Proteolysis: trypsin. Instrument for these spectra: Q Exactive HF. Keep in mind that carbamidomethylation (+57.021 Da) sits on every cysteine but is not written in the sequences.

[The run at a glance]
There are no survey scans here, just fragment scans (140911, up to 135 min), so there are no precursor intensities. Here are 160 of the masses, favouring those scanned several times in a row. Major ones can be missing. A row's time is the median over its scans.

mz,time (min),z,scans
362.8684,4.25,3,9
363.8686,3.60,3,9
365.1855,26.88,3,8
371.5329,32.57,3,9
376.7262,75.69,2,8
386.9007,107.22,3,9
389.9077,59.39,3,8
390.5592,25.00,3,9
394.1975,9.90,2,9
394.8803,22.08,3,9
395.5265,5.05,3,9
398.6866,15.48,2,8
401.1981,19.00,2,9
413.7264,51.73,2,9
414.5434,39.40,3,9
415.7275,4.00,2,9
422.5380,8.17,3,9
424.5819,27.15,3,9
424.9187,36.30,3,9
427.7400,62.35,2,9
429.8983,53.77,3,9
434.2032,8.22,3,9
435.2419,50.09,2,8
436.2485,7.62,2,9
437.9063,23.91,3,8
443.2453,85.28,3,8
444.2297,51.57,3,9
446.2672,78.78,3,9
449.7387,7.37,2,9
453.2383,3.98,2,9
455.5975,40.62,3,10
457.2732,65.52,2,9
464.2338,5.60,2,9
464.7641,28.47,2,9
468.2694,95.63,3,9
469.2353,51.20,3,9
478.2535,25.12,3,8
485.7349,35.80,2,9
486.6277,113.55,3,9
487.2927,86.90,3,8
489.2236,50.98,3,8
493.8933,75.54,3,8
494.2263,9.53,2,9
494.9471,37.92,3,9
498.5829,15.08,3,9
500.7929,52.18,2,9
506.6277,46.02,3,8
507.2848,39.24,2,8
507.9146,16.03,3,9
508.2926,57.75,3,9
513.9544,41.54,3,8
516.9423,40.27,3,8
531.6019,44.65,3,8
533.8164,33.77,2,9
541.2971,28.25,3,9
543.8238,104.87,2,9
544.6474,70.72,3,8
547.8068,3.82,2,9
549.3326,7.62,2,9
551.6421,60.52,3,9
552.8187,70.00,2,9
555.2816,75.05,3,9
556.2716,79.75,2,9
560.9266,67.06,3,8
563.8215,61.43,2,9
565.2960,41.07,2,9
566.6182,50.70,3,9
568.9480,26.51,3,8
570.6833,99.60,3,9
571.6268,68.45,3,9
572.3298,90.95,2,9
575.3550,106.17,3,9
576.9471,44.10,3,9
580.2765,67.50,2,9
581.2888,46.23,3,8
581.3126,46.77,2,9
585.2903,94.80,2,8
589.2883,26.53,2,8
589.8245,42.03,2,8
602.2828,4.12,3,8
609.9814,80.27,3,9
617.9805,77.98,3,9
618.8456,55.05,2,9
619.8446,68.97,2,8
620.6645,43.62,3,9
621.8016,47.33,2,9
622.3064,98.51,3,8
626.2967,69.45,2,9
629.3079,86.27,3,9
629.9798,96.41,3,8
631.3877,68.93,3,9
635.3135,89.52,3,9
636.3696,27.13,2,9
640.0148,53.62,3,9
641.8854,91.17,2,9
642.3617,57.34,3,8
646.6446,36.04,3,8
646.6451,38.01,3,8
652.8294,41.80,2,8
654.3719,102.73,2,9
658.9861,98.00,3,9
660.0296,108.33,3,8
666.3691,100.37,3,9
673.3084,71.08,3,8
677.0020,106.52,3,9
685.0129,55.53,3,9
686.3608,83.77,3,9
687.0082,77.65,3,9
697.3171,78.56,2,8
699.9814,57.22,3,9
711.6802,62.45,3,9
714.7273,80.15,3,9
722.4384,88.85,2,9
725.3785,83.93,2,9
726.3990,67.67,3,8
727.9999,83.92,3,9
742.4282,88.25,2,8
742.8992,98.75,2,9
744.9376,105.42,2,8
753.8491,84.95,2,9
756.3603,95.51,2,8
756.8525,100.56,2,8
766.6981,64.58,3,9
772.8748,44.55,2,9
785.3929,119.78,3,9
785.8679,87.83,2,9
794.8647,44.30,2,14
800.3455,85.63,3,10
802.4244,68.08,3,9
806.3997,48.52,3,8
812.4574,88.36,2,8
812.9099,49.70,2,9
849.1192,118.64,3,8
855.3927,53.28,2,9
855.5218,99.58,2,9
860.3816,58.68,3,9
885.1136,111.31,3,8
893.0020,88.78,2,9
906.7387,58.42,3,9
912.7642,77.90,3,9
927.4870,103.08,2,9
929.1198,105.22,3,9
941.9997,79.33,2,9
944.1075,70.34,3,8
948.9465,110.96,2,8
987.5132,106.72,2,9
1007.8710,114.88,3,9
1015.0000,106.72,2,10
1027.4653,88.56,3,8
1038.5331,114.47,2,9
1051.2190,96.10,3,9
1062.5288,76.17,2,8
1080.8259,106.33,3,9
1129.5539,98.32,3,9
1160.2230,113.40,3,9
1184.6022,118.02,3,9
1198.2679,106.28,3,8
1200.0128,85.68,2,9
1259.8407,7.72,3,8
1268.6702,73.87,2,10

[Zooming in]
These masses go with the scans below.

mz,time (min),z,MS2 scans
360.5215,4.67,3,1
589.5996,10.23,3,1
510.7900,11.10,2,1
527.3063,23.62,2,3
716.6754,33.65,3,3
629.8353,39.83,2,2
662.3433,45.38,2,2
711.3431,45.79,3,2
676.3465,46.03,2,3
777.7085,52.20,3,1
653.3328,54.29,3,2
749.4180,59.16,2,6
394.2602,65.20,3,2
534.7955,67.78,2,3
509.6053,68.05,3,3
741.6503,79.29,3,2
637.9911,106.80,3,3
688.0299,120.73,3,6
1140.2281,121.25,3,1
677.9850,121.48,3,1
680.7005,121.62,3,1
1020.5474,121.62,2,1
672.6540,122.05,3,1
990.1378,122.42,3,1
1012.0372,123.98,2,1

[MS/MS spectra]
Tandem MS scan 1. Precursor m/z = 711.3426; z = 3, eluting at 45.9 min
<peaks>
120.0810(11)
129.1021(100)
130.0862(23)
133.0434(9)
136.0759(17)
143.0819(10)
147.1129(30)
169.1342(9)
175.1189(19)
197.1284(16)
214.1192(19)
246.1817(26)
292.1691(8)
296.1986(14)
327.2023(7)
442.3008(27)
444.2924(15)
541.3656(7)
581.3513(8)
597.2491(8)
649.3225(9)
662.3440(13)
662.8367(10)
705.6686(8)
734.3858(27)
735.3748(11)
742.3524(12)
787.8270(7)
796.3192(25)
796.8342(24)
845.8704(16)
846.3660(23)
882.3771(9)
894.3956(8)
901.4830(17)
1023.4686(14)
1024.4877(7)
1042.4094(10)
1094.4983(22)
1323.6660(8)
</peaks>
Potential peptides:
  KYEDICPSTHNMDVPVVK (prob. 0.99)
Peaks accounted for: y1 (147.1129), y2 (246.1817), y4 (442.3008), y5 (541.3656), y8 (901.4830), y12 (1323.6660), y12 2+ (662.3440), y13 2+ (742.3524), b2 (292.1691), b5 (649.3225), b9 (1094.4983), b13 2+ (796.3192), b14 2+ (845.8704), b15 2+ (894.3956), y1-H2O (129.1021), y1-NH3 (130.0862), b13-NH3 2+ (787.8270), precursor-NH3 3+ (705.6686), internal VP-CO (169.1342), internal VP (197.1284), internal VPV (296.1986), C(cam) immonium (133.0434), Y immonium (136.0759), b14 2+ isotope (846.3660)

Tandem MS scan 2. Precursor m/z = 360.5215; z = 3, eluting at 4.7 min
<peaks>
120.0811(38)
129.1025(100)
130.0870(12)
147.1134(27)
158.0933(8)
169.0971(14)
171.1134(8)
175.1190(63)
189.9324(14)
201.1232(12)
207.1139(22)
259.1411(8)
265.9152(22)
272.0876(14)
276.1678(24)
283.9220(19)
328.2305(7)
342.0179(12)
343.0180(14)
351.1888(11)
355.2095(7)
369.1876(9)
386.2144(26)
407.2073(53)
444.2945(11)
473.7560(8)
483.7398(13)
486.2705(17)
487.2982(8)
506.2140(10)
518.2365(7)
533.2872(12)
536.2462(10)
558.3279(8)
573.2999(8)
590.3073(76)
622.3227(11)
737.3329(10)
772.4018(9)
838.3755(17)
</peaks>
Potential peptides:
  IKTNSEMTR (prob. 0.99)
Peaks accounted for: y1 (175.1190), y2 (276.1678), y3 (407.2073), y4 (536.2462), y6 (737.3329), y7 (838.3755), y8 2+ (483.7398), y1-NH3 (158.0933), y2-NH3 (259.1411), y4-H2O (518.2365)

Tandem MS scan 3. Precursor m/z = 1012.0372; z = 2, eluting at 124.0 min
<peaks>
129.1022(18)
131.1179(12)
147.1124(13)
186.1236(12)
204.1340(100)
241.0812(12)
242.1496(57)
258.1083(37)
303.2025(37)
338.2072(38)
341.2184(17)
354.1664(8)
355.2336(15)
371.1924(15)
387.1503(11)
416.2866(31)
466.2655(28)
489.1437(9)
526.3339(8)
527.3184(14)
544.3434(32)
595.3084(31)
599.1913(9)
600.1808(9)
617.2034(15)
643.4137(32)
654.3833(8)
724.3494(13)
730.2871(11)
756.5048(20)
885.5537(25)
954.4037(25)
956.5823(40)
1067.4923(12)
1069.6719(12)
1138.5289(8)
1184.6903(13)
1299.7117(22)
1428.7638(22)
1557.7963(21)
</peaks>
Potential peptides:
  [-17.0265]-QILQEEDDLAEIVQLVGK (prob. 0.99)
Peaks accounted for: y1 (147.1124), y2 (204.1340), y3 (303.2025), y4 (416.2866), y5 (544.3434), y6 (643.4137), y7 (756.5048), y9 (956.5823), y10 (1069.6719), y11 (1184.6903), y12 (1299.7117), y13 (1428.7638), y14 (1557.7963), b3 (338.2072), b4 (466.2655), b5 (595.3084), b6 (724.3494), b8 (954.4037), b9 (1067.4923), b10 (1138.5289), y1-H2O (129.1022), y2-H2O (186.1236), y5-NH3 (527.3184), y10-H2O 2+ (526.3339), internal LQ (242.1496), internal QE (258.1083), internal IVQ (341.2184), internal ILQ (355.2336), internal LQE (371.1924), internal QEE (387.1503), internal EEDD (489.1437)

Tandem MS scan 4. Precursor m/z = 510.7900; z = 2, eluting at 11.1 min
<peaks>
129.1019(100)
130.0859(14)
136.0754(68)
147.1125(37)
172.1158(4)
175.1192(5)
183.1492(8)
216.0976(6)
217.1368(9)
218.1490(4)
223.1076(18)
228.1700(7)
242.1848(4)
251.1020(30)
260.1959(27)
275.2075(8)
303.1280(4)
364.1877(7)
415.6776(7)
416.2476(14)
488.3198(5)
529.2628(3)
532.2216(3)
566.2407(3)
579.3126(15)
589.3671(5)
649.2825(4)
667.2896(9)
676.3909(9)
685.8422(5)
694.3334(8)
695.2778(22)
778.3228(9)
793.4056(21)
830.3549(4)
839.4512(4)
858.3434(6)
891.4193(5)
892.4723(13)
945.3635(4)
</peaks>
Potential peptides:
  KVVDYPTAK (prob. 0.99)
Peaks accounted for: y1 (147.1125), y2 (218.1490), y4 (416.2476), y5 (579.3126), y6 (694.3334), y7 (793.4056), y8 (892.4723), b2 (228.1700), y1-H2O (129.1019), y1-NH3 (130.0859), Y immonium (136.0754)

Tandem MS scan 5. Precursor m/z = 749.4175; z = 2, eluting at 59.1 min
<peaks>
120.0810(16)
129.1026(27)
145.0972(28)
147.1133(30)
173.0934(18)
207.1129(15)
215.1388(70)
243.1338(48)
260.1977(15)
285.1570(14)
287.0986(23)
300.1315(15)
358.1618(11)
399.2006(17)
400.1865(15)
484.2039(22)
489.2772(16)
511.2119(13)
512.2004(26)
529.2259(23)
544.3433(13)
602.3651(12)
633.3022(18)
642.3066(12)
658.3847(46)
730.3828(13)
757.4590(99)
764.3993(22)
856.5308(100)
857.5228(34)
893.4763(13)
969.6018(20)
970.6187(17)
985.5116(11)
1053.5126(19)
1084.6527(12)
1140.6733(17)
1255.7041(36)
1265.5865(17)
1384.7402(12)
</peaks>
Potential peptides:
  IEDGNLVVNGQVIK (prob. 0.99)
Peaks accounted for: y1 (147.1133), y2 (260.1977), y5 (544.3433), y6 (658.3847), y7 (757.4590), y8 (856.5308), y9 (969.6018), y11 (1140.6733), y12 (1255.7041), y13 (1384.7402), b2 (243.1338), b3 (358.1618), b5 (529.2259), b6 (642.3066), y1-H2O (129.1026), b5-H2O (511.2119), b5-NH3 (512.2004), a2 (215.1388), internal GNL (285.1570), internal DGN (287.0986), internal NGQ (300.1315), internal VNGQ (399.2006)

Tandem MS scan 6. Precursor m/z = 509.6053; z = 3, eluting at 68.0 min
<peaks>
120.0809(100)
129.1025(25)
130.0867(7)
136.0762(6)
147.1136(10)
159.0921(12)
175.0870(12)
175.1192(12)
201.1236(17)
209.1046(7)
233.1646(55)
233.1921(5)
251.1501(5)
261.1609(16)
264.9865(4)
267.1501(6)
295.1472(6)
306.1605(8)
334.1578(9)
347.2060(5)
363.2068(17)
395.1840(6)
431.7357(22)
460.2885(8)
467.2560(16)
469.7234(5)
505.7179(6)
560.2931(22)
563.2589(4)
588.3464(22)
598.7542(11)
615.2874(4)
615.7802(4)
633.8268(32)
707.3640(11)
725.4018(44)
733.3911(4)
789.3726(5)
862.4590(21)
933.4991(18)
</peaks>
Potential peptides:
  LFFWAHHQLTAR (prob. 0.99)
Peaks accounted for: y1 (175.1192), y3 (347.2060), y4 (460.2885), y5 (588.3464), y6 (725.4018), y6 2+ (363.2068), y7 (862.4590), y7 2+ (431.7357), y8 (933.4991), y8 2+ (467.2560), y9 2+ (560.2931), y10 2+ (633.8268), y11 2+ (707.3640), b2 (261.1609), a2 (233.1646), internal AH (209.1046), internal FW-CO (306.1605), internal FW (334.1578), internal WAH (395.1840), F immonium (120.0809), W immonium (159.0921)

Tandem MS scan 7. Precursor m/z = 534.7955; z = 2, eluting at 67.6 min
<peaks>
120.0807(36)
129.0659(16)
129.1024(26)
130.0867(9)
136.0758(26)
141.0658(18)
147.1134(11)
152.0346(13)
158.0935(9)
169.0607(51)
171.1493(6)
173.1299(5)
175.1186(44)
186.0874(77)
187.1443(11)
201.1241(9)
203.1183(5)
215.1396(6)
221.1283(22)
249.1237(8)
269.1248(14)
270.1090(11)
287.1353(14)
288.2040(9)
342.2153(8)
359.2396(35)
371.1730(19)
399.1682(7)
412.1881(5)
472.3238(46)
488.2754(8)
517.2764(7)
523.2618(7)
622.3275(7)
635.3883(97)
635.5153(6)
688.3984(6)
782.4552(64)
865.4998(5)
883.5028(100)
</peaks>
Potential peptides:
  GQTFYLAIR (prob. 0.99)
Peaks accounted for: y1 (175.1186), y2 (288.2040), y3 (359.2396), y4 (472.3238), y5 (635.3883), y6 (782.4552), y7 (883.5028), b2 (186.0874), b3 (287.1353), y3-NH3 (342.2153), y7-H2O (865.4998), b2-NH3 (169.0607), b3-H2O (269.1248), b3-NH3 (270.1090), a2 (158.0935), internal TF-CO (221.1283), internal TF (249.1237), internal TFY (412.1881), F immonium (120.0807), Y immonium (136.0758)

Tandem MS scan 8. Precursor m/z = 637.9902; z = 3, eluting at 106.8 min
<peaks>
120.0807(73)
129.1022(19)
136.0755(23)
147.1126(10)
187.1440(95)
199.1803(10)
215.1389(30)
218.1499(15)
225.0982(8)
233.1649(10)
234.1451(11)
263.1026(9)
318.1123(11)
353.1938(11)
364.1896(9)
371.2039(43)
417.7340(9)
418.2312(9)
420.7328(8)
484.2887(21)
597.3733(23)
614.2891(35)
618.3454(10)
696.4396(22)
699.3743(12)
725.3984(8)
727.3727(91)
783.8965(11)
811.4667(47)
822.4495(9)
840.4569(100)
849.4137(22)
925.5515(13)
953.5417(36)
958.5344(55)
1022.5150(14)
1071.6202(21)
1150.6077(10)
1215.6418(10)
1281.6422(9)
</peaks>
Potential peptides:
  TLMGDLMKDAAFSLAEAK (prob. 0.99)
Peaks accounted for: y1 (147.1126), y2 (218.1499), y4 (418.2312), y6 (618.3454), y10 (1022.5150), y11 (1150.6077), y12 (1281.6422), y15 2+ (783.8965), y16 2+ (849.4137), b2 (215.1389), y1-H2O (129.1022), a2 (187.1440), F immonium (120.0807)

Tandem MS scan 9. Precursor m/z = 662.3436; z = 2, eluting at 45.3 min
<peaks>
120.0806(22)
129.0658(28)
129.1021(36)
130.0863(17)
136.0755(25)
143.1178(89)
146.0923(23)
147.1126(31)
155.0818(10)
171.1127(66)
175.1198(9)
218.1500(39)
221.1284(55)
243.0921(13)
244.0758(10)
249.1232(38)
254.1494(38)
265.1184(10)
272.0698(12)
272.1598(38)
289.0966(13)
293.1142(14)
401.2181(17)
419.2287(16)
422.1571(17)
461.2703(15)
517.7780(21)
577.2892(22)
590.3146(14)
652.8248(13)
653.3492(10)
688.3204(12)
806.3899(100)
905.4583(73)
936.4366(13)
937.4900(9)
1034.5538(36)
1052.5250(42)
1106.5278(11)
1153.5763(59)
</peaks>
Potential peptides:
  AVTFVSEEKDAK (prob. 0.99)
Peaks accounted for: y1 (147.1126), y2 (218.1500), y4 (461.2703), y5 (590.3146), y7 (806.3899), y8 (905.4583), y9 (1052.5250), y10 (1153.5763), y10 2+ (577.2892), b2 (171.1127), b3 (272.1598), b4 (419.2287), b10 (1106.5278), y1-H2O (129.1021), y1-NH3 (130.0863), b3-H2O (254.1494), b4-H2O (401.2181), a2 (143.1178), internal TF-CO (221.1284), internal TF (249.1232), F immonium (120.0806)

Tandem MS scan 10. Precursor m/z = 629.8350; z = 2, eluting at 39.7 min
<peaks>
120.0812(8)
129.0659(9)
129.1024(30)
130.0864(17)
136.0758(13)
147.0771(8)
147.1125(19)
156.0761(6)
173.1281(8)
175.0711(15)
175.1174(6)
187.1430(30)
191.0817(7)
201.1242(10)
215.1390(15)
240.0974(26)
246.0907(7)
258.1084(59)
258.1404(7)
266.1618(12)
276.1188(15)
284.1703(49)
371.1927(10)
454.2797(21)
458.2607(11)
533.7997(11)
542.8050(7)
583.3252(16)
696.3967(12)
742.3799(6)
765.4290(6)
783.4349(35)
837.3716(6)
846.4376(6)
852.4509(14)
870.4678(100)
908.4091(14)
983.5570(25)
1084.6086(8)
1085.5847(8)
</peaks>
Potential peptides:
  SSTLSSLEGIHK (prob. 0.99)
Peaks accounted for: y1 (147.1125), y2 (284.1703), y4 (454.2797), y5 (583.3252), y6 (696.3967), y7 (783.4349), y8 (870.4678), y9 (983.5570), y10 (1084.6086), y10 2+ (542.8050), b2 (175.0711), b3 (276.1188), y1-H2O (129.1024), y1-NH3 (130.0864), y2-H2O (266.1618), y7-H2O (765.4290), y8-H2O (852.4509), y10-H2O 2+ (533.7997), b3-H2O (258.1084), b4-H2O (371.1927), a2 (147.0771), internal LS-CO (173.1281), internal TL-CO (187.1430), internal LS (201.1242), internal TL (215.1390)

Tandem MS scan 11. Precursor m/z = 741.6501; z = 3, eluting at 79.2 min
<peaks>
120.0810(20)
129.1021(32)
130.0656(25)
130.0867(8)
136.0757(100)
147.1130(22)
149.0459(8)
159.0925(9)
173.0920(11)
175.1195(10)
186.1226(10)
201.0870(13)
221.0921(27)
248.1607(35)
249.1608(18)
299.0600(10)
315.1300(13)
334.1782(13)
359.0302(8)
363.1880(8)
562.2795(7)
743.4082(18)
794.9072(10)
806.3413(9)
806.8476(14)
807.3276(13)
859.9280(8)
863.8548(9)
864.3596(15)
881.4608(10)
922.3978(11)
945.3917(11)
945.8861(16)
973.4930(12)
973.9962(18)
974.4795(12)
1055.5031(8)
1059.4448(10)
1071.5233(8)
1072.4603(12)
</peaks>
Potential peptides:
  YGLYDFEFEHACEGAADTK (prob. 0.99)
Peaks accounted for: y1 (147.1130), y2 (248.1607), y3 (363.1880), y6 (562.2795), y9 (922.3978), y10 (1059.4448), y14 2+ (806.3413), y15 2+ (863.8548), y16 2+ (945.3917), b2 (221.0921), b3 (334.1782), y1-H2O (129.1021), y1-NH3 (130.0867), y3-H2O 2+ (173.0920), internal GAAD (315.1300), F immonium (120.0810), Y immonium (136.0757), y14 2+ isotope (806.8476), y15 2+ isotope (864.3596), y16 2+ isotope (945.8861)

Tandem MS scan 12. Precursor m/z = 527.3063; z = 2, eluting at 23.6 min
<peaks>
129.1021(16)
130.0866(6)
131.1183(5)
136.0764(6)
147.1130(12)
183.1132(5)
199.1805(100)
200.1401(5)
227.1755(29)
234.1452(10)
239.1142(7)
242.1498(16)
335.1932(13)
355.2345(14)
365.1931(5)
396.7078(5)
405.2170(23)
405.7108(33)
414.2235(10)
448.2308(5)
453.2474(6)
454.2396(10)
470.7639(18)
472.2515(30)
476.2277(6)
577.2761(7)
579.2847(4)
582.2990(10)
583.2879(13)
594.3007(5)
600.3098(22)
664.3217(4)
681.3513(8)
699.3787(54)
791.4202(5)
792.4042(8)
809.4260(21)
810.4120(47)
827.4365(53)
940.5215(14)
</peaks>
Potential peptides:
  LLQVQHTSK (prob. 0.99)
Peaks accounted for: y1 (147.1130), y2 (234.1452), y3 (335.1932), y4 (472.2515), y5 (600.3098), y6 (699.3787), y7 (827.4365), y7 2+ (414.2235), y8 (940.5215), y8 2+ (470.7639), b2 (227.1755), b3 (355.2345), y1-H2O (129.1021), y1-NH3 (130.0866), y4-H2O (454.2396), y5-H2O (582.2990), y5-NH3 (583.2879), y7-H2O (809.4260), y7-NH3 (810.4120), y7-H2O 2+ (405.2170), y7-NH3 2+ (405.7108), a2 (199.1805), internal HT (239.1142), internal LQ (242.1498), internal VQH (365.1931)

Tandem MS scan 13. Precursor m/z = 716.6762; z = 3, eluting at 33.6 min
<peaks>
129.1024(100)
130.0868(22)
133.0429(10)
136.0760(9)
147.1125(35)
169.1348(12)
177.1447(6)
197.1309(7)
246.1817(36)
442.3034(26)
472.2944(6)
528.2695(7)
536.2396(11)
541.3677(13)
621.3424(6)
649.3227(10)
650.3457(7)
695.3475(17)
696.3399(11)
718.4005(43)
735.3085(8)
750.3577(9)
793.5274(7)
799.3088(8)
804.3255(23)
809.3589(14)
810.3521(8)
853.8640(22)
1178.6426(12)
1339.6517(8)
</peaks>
Against scan 1, the neutral mass is about 16.00 Da heavier. The peaks in common include scan 1's b5, y1, y2, y4 and y5. Shifted by that mass, divided by the ion's charge: scan 1's b13 2+ to 804.3255, b14 2+ to 853.8640, y12 to 1339.6517, y13 2+ to 750.3577.
Potential peptides:
  KYEDICPSTHNM[+15.9949]DVPVVK (prob. 0.90)
Peaks accounted for: y1 (147.1125), y2 (246.1817), y4 (442.3034), y5 (541.3677), y12 (1339.6517), y13 2+ (750.3577), b4 (536.2396), b5 (649.3227), b6 (809.3589), b13 2+ (804.3255), b14 2+ (853.8640), y1-H2O (129.1024), y1-NH3 (130.0868), precursor-CH4SO 3+ (695.3475), internal VP-CO (169.1348), internal VP (197.1309), C(cam) immonium (133.0429), Y immonium (136.0760)

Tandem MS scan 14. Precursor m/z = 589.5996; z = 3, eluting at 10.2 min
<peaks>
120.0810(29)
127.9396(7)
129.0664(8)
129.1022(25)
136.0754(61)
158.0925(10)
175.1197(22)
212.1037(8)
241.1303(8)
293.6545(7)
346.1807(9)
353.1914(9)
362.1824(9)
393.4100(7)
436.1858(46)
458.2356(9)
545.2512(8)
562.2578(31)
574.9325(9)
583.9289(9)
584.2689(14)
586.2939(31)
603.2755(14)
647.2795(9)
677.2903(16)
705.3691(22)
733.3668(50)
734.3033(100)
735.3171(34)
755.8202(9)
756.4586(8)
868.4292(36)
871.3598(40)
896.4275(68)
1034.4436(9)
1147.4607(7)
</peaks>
Potential peptides:
  TRAEQFYHGDSEGNR (prob. 0.99)
Peaks accounted for: y1 (175.1197), y3 (346.1807), y5 (562.2578), y6 (677.2903), y7 (734.3033), y8 (871.3598), y8 2+ (436.1858), y9 (1034.4436), b4 (458.2356), b5 (586.2939), b5 2+ (293.6545), b6 (733.3668), b7 (896.4275), b10 2+ (603.2755), y1-NH3 (158.0925), b2-NH3 (241.1303), a6 (705.3691), a7 (868.4292), precursor-NH3 3+ (583.9289), F immonium (120.0810), Y immonium (136.0754), precursor-NH3 3+ isotope (584.2689)

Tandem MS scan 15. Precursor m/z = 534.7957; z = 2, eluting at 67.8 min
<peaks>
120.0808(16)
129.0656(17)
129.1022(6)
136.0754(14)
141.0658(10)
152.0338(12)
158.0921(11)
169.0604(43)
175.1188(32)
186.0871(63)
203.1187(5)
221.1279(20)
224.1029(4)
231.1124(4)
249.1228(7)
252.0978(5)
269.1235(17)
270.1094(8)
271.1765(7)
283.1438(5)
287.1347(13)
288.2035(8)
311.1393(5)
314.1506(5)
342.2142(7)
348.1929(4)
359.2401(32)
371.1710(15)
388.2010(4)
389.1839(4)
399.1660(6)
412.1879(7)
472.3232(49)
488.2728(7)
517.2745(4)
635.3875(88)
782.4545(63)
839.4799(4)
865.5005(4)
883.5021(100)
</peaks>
Same precursor as scan 7 and at about the same time. Recurring here: scan 7's b3, y1, y2, y3, y4, y5, y6 and y7.
Potential peptides:
  GQTFYLAIR (prob. 0.99)
Peaks accounted for: y1 (175.1188), y2 (288.2035), y3 (359.2401), y4 (472.3232), y5 (635.3875), y6 (782.4545), y7 (883.5021), b2 (186.0871), b3 (287.1347), y2-NH3 (271.1765), y3-NH3 (342.2142), y7-H2O (865.5005), b2-NH3 (169.0604), b3-H2O (269.1235), b3-NH3 (270.1094), a2 (158.0921), internal TF-CO (221.1279), internal TF-H2O (231.1124), internal TF (249.1228), internal FY-CO (283.1438), internal FY (311.1393), internal YLA (348.1929), internal TFY (412.1879), F immonium (120.0808), Y immonium (136.0754)

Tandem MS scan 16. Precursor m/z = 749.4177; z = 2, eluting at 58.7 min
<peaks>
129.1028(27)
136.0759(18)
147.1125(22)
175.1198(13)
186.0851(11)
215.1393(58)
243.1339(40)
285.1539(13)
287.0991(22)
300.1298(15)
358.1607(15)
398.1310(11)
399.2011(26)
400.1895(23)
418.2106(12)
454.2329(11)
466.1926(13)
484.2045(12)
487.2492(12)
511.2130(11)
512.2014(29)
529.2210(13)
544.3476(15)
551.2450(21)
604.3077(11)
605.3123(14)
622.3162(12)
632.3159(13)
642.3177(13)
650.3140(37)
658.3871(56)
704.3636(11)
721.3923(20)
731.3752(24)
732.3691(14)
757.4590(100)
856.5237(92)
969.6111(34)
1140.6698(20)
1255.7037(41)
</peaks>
The same precursor as scan 5 and at about the same time. The peaks in common include scan 5's y1, y5, y6, y7, y8, y9, y11 and y12.
Potential peptides:
  IEDGNLVVNGQVIK (prob. 0.99)
Peaks accounted for: y1 (147.1125), y5 (544.3476), y6 (658.3871), y7 (757.4590), y8 (856.5237), y9 (969.6111), y11 (1140.6698), y12 (1255.7037), b2 (243.1339), b3 (358.1607), b5 (529.2210), b6 (642.3177), y1-H2O (129.1028), b5-H2O (511.2130), b5-NH3 (512.2014), a2 (215.1393), internal GNL (285.1539), internal DGN (287.0991), internal NGQ (300.1298), internal VNGQ (399.2011)

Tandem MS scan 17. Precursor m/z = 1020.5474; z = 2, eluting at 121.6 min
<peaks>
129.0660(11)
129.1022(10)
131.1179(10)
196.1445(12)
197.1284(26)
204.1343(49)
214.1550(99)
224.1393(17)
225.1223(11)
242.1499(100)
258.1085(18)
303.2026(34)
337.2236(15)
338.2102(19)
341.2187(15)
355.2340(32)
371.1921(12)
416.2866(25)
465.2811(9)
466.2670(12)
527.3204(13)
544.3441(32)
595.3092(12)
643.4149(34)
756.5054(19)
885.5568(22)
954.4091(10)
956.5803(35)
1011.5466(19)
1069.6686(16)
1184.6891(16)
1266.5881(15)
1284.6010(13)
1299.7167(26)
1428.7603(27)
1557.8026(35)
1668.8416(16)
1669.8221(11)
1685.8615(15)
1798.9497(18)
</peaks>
Against scan 3, the neutral mass is about 17.02 Da heavier. The peaks in common include scan 3's y6, y7, y9, y10, y11, y12, y13 and y14. Moved by the same mass: that scan's b3 to 355.2340.
Potential peptides:
  QILQEEDDLAEIVQLVGK (prob. 0.99)
Peaks accounted for: y2 (204.1343), y3 (303.2026), y4 (416.2866), y5 (544.3441), y6 (643.4149), y7 (756.5054), y9 (956.5803), y10 (1069.6686), y11 (1184.6891), y12 (1299.7167), y13 (1428.7603), y14 (1557.8026), y15 (1685.8615), y16 (1798.9497), b2 (242.1499), b3 (355.2340), b11 (1284.6010), y1-H2O (129.1022), y5-NH3 (527.3204), y15-NH3 (1668.8416), b2-H2O (224.1393), b2-NH3 (225.1223), b3-H2O (337.2236), b3-NH3 (338.2102), b4-H2O (465.2811), b4-NH3 (466.2670), b5-NH3 (595.3092), b8-NH3 (954.4091), b11-H2O (1266.5881), a2 (214.1550), precursor-H2O 2+ (1011.5466), internal QE (258.1085), internal IVQ (341.2187), internal LQE (371.1921)

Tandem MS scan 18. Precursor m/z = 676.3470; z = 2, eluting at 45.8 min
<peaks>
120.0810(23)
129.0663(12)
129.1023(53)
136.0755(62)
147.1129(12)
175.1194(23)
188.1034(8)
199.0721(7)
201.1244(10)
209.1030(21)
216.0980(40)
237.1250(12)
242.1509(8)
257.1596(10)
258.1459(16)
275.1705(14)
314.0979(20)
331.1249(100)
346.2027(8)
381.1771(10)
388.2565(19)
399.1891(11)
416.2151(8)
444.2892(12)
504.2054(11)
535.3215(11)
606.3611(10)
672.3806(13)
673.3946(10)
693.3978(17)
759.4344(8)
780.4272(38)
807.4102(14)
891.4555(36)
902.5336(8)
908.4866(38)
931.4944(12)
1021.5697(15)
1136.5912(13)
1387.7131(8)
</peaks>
Potential peptides:
  QSDLIAHQFHR (prob. 0.65)
Peaks accounted for: y1 (175.1194), y7 (908.4866), y8 (1021.5697), y9 (1136.5912), b2 (216.0980), b3 (331.1249), y7-NH3 (891.4555), b2-NH3 (199.0721), b3-NH3 (314.0979), a2 (188.1034), internal AH (209.1030), F immonium (120.0810)

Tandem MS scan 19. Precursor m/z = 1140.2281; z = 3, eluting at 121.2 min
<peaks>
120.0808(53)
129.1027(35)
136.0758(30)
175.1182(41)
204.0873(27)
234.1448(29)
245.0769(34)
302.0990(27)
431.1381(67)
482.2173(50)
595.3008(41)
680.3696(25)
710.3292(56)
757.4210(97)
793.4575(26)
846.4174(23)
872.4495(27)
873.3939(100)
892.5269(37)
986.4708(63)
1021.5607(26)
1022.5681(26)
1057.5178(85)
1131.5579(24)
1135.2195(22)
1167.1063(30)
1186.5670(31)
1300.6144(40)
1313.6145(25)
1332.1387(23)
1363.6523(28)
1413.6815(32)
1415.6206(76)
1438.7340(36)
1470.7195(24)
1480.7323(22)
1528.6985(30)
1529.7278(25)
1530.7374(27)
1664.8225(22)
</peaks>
Potential peptides:
  DADEIENWIAEKLQVATEESFKDPANIQSK (prob. 0.60)
Peaks accounted for: y2 (234.1448), y7 (757.4210), y8 (872.4495), y15 (1664.8225), y21 2+ (1167.1063), b3 (302.0990), b4 (431.1381), y1-H2O (129.1027), F immonium (120.0808)

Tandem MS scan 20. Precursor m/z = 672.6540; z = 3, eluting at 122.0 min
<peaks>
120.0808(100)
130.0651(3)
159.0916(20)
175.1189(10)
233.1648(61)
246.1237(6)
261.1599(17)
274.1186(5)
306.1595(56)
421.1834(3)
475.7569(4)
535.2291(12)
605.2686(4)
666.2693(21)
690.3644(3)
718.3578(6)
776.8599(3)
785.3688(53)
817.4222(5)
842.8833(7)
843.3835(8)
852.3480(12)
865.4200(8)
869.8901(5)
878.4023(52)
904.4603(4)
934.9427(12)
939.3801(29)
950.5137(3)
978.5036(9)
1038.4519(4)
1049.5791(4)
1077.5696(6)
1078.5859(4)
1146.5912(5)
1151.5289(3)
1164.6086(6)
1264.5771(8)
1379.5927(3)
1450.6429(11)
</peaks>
Potential peptides:
  FLADFRDLVSWMNDMR (prob. 0.99)
Peaks accounted for: y1 (175.1189), y2 (306.1595), y3 (421.1834), y4 (535.2291), y5 (666.2693), y6 (852.3480), y7 (939.3801), y8 (1038.4519), y9 (1151.5289), y12 2+ (785.3688), y13 2+ (842.8833), y14 2+ (878.4023), y15 2+ (934.9427), b2 (261.1599), b7 (865.4200), b8 (978.5036), b9 (1077.5696), b10 (1164.6086), y12-NH3 2+ (776.8599), y14-NH3 2+ (869.8901), b10-H2O (1146.5912), a2 (233.1648), a8 (950.5137), a9 (1049.5791), internal SW-CO (246.1237), internal SW (274.1186), F immonium (120.0808), W immonium (159.0916), y13 2+ isotope (843.3835)

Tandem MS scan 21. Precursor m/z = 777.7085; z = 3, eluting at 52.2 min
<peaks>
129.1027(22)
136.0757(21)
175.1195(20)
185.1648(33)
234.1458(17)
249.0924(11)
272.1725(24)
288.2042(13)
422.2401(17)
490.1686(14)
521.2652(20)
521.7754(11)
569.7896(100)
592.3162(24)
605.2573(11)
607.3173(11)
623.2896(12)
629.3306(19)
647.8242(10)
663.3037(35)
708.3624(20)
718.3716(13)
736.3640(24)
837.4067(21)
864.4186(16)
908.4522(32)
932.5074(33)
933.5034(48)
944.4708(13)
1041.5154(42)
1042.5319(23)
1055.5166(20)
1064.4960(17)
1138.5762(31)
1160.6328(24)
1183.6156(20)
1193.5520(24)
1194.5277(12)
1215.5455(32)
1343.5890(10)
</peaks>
Potential peptides:
  EVEHQIQEAEPPSVEPDEIR (prob. 0.99)
Peaks accounted for: y1 (175.1195), y2 (288.2042), y5 (629.3306), y8 (944.4708), y9 (1041.5154), y9 2+ (521.2652), y10 (1138.5762), y10 2+ (569.7896), b5 (623.2896), b6 (736.3640), b7 (864.4186), b9 (1064.4960), b10 (1193.5520), b5-H2O (605.2573)
Likely also present: VIQCFAETGQFQK [z=2] - y3 (422.2401), y5 (607.3173), y7 (837.4067), y8 (908.4522), y9 (1055.5166), y10 (1215.5455)

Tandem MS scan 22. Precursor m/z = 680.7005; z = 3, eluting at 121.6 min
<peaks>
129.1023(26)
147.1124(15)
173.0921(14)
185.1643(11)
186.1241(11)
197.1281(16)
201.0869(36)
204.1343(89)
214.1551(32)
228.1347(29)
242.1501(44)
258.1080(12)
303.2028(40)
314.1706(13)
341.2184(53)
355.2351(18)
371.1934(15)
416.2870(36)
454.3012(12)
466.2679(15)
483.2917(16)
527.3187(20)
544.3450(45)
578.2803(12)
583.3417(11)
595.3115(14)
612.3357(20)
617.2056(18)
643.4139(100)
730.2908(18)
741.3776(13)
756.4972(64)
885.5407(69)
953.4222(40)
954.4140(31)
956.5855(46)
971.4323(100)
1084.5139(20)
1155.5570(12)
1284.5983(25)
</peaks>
Same neutral mass as scan 17, at another charge and at about the same time. Shared peaks include scan 17's b11, y2, y3, y4, y5, y6, y7 and y9.
Potential peptides:
  QILQEEDDLAEIVQLVGK (prob. 0.99)
Peaks accounted for: y1 (147.1124), y2 (204.1343), y3 (303.2028), y4 (416.2870), y5 (544.3450), y6 (643.4139), y7 (756.4972), y8 (885.5407), y9 (956.5855), b2 (242.1501), b3 (355.2351), b4 (483.2917), b5 (612.3357), b6 (741.3776), b8 (971.4323), b9 (1084.5139), b10 (1155.5570), b11 (1284.5983), y1-H2O (129.1023), y2-H2O (186.1241), y5-NH3 (527.3187), b4-NH3 (466.2679), b5-NH3 (595.3115), b8-H2O (953.4222), b8-NH3 (954.4140), a2 (214.1551), internal AE-CO (173.0921), internal AE (201.0869), internal VQ (228.1347), internal QE (258.1080), internal LAE (314.1706), internal IVQ (341.2184), internal LQE (371.1934), internal IVQL (454.3012)

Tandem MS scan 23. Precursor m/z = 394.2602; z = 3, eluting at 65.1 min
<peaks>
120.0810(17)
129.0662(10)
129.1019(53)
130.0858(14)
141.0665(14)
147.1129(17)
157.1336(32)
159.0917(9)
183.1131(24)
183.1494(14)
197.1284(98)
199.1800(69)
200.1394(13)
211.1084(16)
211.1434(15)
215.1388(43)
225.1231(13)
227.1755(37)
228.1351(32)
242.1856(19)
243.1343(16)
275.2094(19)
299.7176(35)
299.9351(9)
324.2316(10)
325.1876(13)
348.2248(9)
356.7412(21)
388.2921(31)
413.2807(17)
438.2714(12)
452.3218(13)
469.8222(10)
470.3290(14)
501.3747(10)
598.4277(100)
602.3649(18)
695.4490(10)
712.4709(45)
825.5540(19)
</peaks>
Potential peptides:
  ELLLNPLLKK (prob. 0.99)
Peaks accounted for: y1 (147.1129), y2 (275.2094), y3 (388.2921), y4 (501.3747), y5 (598.4277), y5 2+ (299.7176), y6 (712.4709), y6 2+ (356.7412), y7 (825.5540), y7 2+ (413.2807), y8 2+ (469.8222), b2 (243.1343), y1-H2O (129.1019), y1-NH3 (130.0858), y6-NH3 (695.4490), y6-NH3 2+ (348.2248), b2-H2O (225.1231), a2 (215.1388), internal PL-CO (183.1494), internal LL-CO (199.1800), internal LN-CO (200.1394), internal PL (211.1434), internal LL (227.1755), internal LN (228.1351), internal LK (242.1856), internal LNP (325.1876), internal LLNP (438.2714), internal PLLK (452.3218)

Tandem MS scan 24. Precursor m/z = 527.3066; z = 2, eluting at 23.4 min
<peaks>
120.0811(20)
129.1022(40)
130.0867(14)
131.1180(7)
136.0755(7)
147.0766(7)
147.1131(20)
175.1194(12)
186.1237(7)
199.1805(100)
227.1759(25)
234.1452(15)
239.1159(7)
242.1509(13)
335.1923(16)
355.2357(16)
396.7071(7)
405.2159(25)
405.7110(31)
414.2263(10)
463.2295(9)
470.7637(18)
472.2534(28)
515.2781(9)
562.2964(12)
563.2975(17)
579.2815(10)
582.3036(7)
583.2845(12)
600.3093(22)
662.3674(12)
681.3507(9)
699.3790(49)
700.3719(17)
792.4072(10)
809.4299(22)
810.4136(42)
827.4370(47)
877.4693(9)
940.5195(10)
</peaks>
Same precursor as scan 12 and at about the same time. Shared peaks include scan 12's y3, y4, y5, y6, y7, y7 2+, y8 and y8 2+.
Potential peptides:
  LLQVQHTSK (prob. 0.99)
Peaks accounted for: y1 (147.1131), y2 (234.1452), y3 (335.1923), y4 (472.2534), y5 (600.3093), y6 (699.3790), y7 (827.4370), y7 2+ (414.2263), y8 (940.5195), y8 2+ (470.7637), b2 (227.1759), b3 (355.2357), y1-H2O (129.1022), y1-NH3 (130.0867), y5-H2O (582.3036), y5-NH3 (583.2845), y7-H2O (809.4299), y7-NH3 (810.4136), y7-H2O 2+ (405.2159), y7-NH3 2+ (405.7110), a2 (199.1805), internal HT (239.1159), internal LQ (242.1509)

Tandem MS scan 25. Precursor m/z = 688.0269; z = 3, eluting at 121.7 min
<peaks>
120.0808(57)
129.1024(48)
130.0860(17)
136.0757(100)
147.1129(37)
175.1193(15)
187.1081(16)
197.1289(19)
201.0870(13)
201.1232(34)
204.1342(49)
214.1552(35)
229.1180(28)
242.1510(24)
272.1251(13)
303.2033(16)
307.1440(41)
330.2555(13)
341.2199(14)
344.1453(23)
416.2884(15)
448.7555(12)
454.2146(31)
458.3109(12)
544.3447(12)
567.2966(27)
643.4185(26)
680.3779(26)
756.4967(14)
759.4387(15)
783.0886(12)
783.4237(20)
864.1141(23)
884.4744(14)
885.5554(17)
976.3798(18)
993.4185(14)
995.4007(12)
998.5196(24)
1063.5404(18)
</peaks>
Against scan 17, the neutral mass is about 21.98 Da heavier. Recurring here: scan 17's b2, y2, y3, y4, y5, y6 and y7.
Potential peptides:
  QILQEEDDLAEIVQLVGK plus a sodium ion in place of a proton (+21.982 Da), site not determined (prob. 0.90)
Peaks accounted for: y1 (147.1129), y2 (204.1342), y3 (303.2033), y4 (416.2884), y5 (544.3447), y6 (643.4185), y7 (756.4967), y8 (885.5554), b2 (242.1510), b8 (993.4185), y1-H2O (129.1024), y1-NH3 (130.0860), y2-NH3 (187.1081), b8-NH3 (976.3798), a2 (214.1552), internal IVQ (341.2199), internal DDL (344.1453)

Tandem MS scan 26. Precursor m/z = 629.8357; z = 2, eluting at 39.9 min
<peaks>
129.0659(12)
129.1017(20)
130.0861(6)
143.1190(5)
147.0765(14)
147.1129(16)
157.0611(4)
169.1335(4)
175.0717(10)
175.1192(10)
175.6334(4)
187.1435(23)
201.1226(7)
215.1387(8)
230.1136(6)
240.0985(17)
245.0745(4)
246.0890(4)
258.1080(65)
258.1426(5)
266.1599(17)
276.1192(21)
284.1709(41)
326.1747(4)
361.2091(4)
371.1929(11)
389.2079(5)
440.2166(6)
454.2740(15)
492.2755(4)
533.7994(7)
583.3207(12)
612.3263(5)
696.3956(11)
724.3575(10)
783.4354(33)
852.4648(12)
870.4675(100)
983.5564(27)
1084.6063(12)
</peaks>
Same precursor as scan 10 and at about the same time. The peaks in common include that scan's y2, y4, y5, y6, y7, y8, y9 and y10.
Potential peptides:
  SSTLSSLEGIHK (prob. 0.99)
Peaks accounted for: y1 (147.1129), y2 (284.1709), y4 (454.2740), y5 (583.3207), y6 (696.3956), y7 (783.4354), y8 (870.4675), y9 (983.5564), y9 2+ (492.2755), y10 (1084.6063), b2 (175.0717), b3 (276.1192), b4 (389.2079), y1-H2O (129.1017), y1-NH3 (130.0861), y2-H2O (266.1599), y8-H2O (852.4648), y10-H2O 2+ (533.7994), b2-H2O (157.0611), b3-H2O (258.1080), b4-H2O (371.1929), a2 (147.0765), a4 (361.2091), internal TL-CO (187.1435), internal LS (201.1226), internal TL (215.1387)

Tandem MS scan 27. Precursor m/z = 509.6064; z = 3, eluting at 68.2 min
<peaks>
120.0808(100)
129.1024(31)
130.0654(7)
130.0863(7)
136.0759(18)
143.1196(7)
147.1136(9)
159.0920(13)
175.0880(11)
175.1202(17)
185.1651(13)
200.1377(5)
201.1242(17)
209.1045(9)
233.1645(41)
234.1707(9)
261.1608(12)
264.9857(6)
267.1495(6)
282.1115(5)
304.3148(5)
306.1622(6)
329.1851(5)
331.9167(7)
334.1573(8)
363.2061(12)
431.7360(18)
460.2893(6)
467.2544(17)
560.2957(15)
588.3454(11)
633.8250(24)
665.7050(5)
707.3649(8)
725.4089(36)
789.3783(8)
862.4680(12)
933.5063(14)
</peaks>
The same precursor as scan 6 and at about the same time. Shared peaks include that scan's y6 2+, y7, y7 2+, y8, y8 2+, y9 2+, y10 2+ and y11 2+.
Potential peptides:
  LFFWAHHQLTAR (prob. 0.99)
Peaks accounted for: y1 (175.1202), y4 (460.2893), y5 (588.3454), y6 (725.4089), y6 2+ (363.2061), y7 (862.4680), y7 2+ (431.7360), y8 (933.5063), y8 2+ (467.2544), y9 2+ (560.2957), y10 2+ (633.8250), y11 2+ (707.3649), b2 (261.1608), a2 (233.1645), internal AH (209.1045), internal FW-CO (306.1622), internal FW (334.1573), F immonium (120.0808), W immonium (159.0920), a2 isotope (234.1707)

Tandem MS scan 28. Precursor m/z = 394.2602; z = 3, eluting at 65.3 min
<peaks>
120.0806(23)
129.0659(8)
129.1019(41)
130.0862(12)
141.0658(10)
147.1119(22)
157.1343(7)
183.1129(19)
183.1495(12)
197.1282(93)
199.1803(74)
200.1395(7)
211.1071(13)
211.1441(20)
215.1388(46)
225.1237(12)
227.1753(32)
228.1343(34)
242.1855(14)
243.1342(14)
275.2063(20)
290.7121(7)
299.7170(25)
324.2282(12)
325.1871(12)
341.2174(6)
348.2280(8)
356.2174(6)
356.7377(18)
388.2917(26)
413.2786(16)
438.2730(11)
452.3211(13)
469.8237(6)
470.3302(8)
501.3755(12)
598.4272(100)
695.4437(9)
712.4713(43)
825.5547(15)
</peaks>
Same precursor as scan 23 and at about the same time. The peaks in common include scan 23's y4, y5, y5 2+, y6, y6 2+, y7, y7 2+ and y8 2+.
Potential peptides:
  ELLLNPLLKK (prob. 0.99)
Peaks accounted for: y1 (147.1119), y2 (275.2063), y3 (388.2917), y4 (501.3755), y5 (598.4272), y5 2+ (299.7170), y6 (712.4713), y6 2+ (356.7377), y7 (825.5547), y7 2+ (413.2786), y8 2+ (469.8237), b2 (243.1342), b3 (356.2174), y1-H2O (129.1019), y1-NH3 (130.0862), y6-NH3 (695.4437), y6-NH3 2+ (348.2280), b2-H2O (225.1237), a2 (215.1388), internal PL-CO (183.1495), internal LL-CO (199.1803), internal LN-CO (200.1395), internal PL (211.1441), internal LL (227.1753), internal LN (228.1343), internal LK (242.1855), internal PLL (324.2282), internal LNP (325.1871), internal LLN (341.2174), internal LLNP (438.2730), internal PLLK (452.3211)

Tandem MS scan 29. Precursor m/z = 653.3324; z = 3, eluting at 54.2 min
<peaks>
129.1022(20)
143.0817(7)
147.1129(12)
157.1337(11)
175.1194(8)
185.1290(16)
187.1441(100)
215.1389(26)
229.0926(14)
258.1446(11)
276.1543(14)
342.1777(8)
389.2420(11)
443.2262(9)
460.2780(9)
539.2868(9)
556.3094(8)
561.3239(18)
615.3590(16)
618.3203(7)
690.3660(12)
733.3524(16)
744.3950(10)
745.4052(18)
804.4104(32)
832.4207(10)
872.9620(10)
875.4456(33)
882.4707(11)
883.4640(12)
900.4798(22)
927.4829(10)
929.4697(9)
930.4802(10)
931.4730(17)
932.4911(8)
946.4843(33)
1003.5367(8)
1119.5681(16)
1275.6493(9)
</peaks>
Potential peptides:
  KLQAELEDAQVDIDTNR (prob. 0.90)
Peaks accounted for: y1 (175.1194), y5 (618.3203), y6 (733.3524), y7 (832.4207), b8 (927.4829)

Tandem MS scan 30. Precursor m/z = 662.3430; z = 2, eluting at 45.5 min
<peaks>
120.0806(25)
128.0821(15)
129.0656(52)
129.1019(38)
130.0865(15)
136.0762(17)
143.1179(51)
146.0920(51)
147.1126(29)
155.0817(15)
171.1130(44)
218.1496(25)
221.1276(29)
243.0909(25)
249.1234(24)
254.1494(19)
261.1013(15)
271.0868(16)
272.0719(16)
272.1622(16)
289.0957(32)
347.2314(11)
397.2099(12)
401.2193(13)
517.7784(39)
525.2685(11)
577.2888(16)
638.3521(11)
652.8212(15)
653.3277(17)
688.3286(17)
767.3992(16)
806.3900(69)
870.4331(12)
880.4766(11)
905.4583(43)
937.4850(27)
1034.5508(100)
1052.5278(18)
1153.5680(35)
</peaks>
The same precursor as scan 9 and at about the same time. Recurring here: scan 9's b3, y1, y2, y7, y8, y9, y10 and y10 2+.
Potential peptides:
  AVTFVSEEKDAK (prob. 0.99)
Peaks accounted for: y1 (147.1126), y2 (218.1496), y7 (806.3900), y8 (905.4583), y9 (1052.5278), y10 (1153.5680), y10 2+ (577.2888), b2 (171.1130), b3 (272.1622), y1-H2O (129.1019), y1-NH3 (130.0865), b3-H2O (254.1494), b4-H2O (401.2193), a2 (143.1179), internal TF-CO (221.1276), internal TF (249.1234), F immonium (120.0806)

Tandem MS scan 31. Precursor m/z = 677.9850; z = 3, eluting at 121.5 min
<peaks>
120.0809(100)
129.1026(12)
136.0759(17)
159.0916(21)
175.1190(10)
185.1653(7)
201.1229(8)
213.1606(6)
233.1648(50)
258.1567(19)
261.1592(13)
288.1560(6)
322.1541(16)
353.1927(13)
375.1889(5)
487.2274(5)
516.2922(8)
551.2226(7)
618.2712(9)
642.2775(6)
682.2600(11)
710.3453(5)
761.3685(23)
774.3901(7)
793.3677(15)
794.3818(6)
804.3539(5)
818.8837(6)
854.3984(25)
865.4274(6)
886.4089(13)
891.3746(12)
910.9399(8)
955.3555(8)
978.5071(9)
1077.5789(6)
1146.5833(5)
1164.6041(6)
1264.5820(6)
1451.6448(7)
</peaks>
Relative to scan 20, the neutral mass is about 15.99 Da heavier. The peaks in common include that scan's b2, b7, b8, b9, b10 and y1. Shifted by that mass, divided by the ion's charge: that scan's y2 to 322.1541, y4 to 551.2226, y5 to 682.2600, y12 2+ to 793.3677, y14 2+ to 886.4089.
Potential peptides:
  FLADFRDLVSWMNDM[+15.9949]R (prob. 0.99)
Peaks accounted for: y1 (175.1190), y2 (322.1541), y4 (551.2226), y5 (682.2600), y12 2+ (793.3677), y14 2+ (886.4089), b2 (261.1592), b7 (865.4274), b8 (978.5071), b9 (1077.5789), b10 (1164.6041), y2-CH4SO (258.1567), y4-CH4SO (487.2274), y5-CH4SO (618.2712), y7-CH4SO (891.3746), y12-CH4SO 2+ (761.3685), y14-CH4SO 2+ (854.3984), b10-H2O (1146.5833), a2 (233.1648), internal LV-CO (185.1653), internal LV (213.1606), F immonium (120.0809), W immonium (159.0916)

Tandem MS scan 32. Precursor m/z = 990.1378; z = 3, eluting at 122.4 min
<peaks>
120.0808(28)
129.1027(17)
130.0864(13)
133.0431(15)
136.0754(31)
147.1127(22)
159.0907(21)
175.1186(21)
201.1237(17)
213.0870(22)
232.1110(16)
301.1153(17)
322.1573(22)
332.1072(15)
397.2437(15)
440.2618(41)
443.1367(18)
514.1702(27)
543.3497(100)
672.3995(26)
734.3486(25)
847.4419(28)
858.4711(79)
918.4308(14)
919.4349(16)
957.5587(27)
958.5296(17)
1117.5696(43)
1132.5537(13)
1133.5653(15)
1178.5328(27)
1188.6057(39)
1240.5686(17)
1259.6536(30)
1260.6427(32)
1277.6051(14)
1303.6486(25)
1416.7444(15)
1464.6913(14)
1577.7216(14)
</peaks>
Potential peptides:
  WYGVDILSEDVADNMAACVWEP[+15.9949]ALVK at M+1 (prob. 0.40)
Peaks accounted for: y1 (147.1127), y5 (543.3497), y6 (672.3995), y7 (858.4711), y9 (1117.5696), y10 (1188.6057), y11 (1259.6536), b6 (734.3486), b7 (847.4419), b10 (1178.5328), b11 (1277.6051), b14 (1577.7216), y1-H2O (129.1027), y1-NH3 (130.0864), a2 (322.1573), internal LS (201.1237), internal ADN (301.1153), internal SED (332.1072), internal P[+15.9949]ALV (397.2437), C(cam) immonium (133.0431), Y immonium (136.0754), W immonium (159.0907)

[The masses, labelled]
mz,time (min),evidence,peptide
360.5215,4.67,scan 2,IKTNSEMTR
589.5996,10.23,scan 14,TRAEQFYHGDSEGNR
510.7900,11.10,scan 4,KVVDYPTAK
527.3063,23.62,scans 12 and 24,LLQVQHTSK
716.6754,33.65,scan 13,KYEDICPSTHNM[+15.9949]DVPVVK
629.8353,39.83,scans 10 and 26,SSTLSSLEGIHK
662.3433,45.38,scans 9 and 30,AVTFVSEEKDAK
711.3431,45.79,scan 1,KYEDICPSTHNMDVPVVK
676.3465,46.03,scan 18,QSDLIAHQFHR (uncertain)
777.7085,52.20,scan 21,EVEHQIQEAEPPSVEPDEIR
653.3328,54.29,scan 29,KLQAELEDAQVDIDTNR
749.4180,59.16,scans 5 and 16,IEDGNLVVNGQVIK
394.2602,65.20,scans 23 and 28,ELLLNPLLKK
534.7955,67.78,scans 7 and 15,GQTFYLAIR
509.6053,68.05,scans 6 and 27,LFFWAHHQLTAR
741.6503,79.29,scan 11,YGLYDFEFEHACEGAADTK
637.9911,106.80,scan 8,TLMGDLMKDAAFSLAEAK
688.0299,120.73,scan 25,QILQEEDDLAEIVQLVGK with a sodium ion in place of a proton (+21.982 Da) (unlocalised)
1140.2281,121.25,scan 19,DADEIENWIAEKLQVATEESFKDPANIQSK (uncertain)
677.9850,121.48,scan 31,FLADFRDLVSWMNDM[+15.9949]R
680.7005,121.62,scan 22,QILQEEDDLAEIVQLVGK
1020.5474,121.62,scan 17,QILQEEDDLAEIVQLVGK
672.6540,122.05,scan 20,FLADFRDLVSWMNDMR
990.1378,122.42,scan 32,WYGVDILSEDVADNMAACVWEP[+15.9949]ALVK at M+1 (only a guess)
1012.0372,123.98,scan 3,[-17.0265]-QILQEEDDLAEIVQLVGK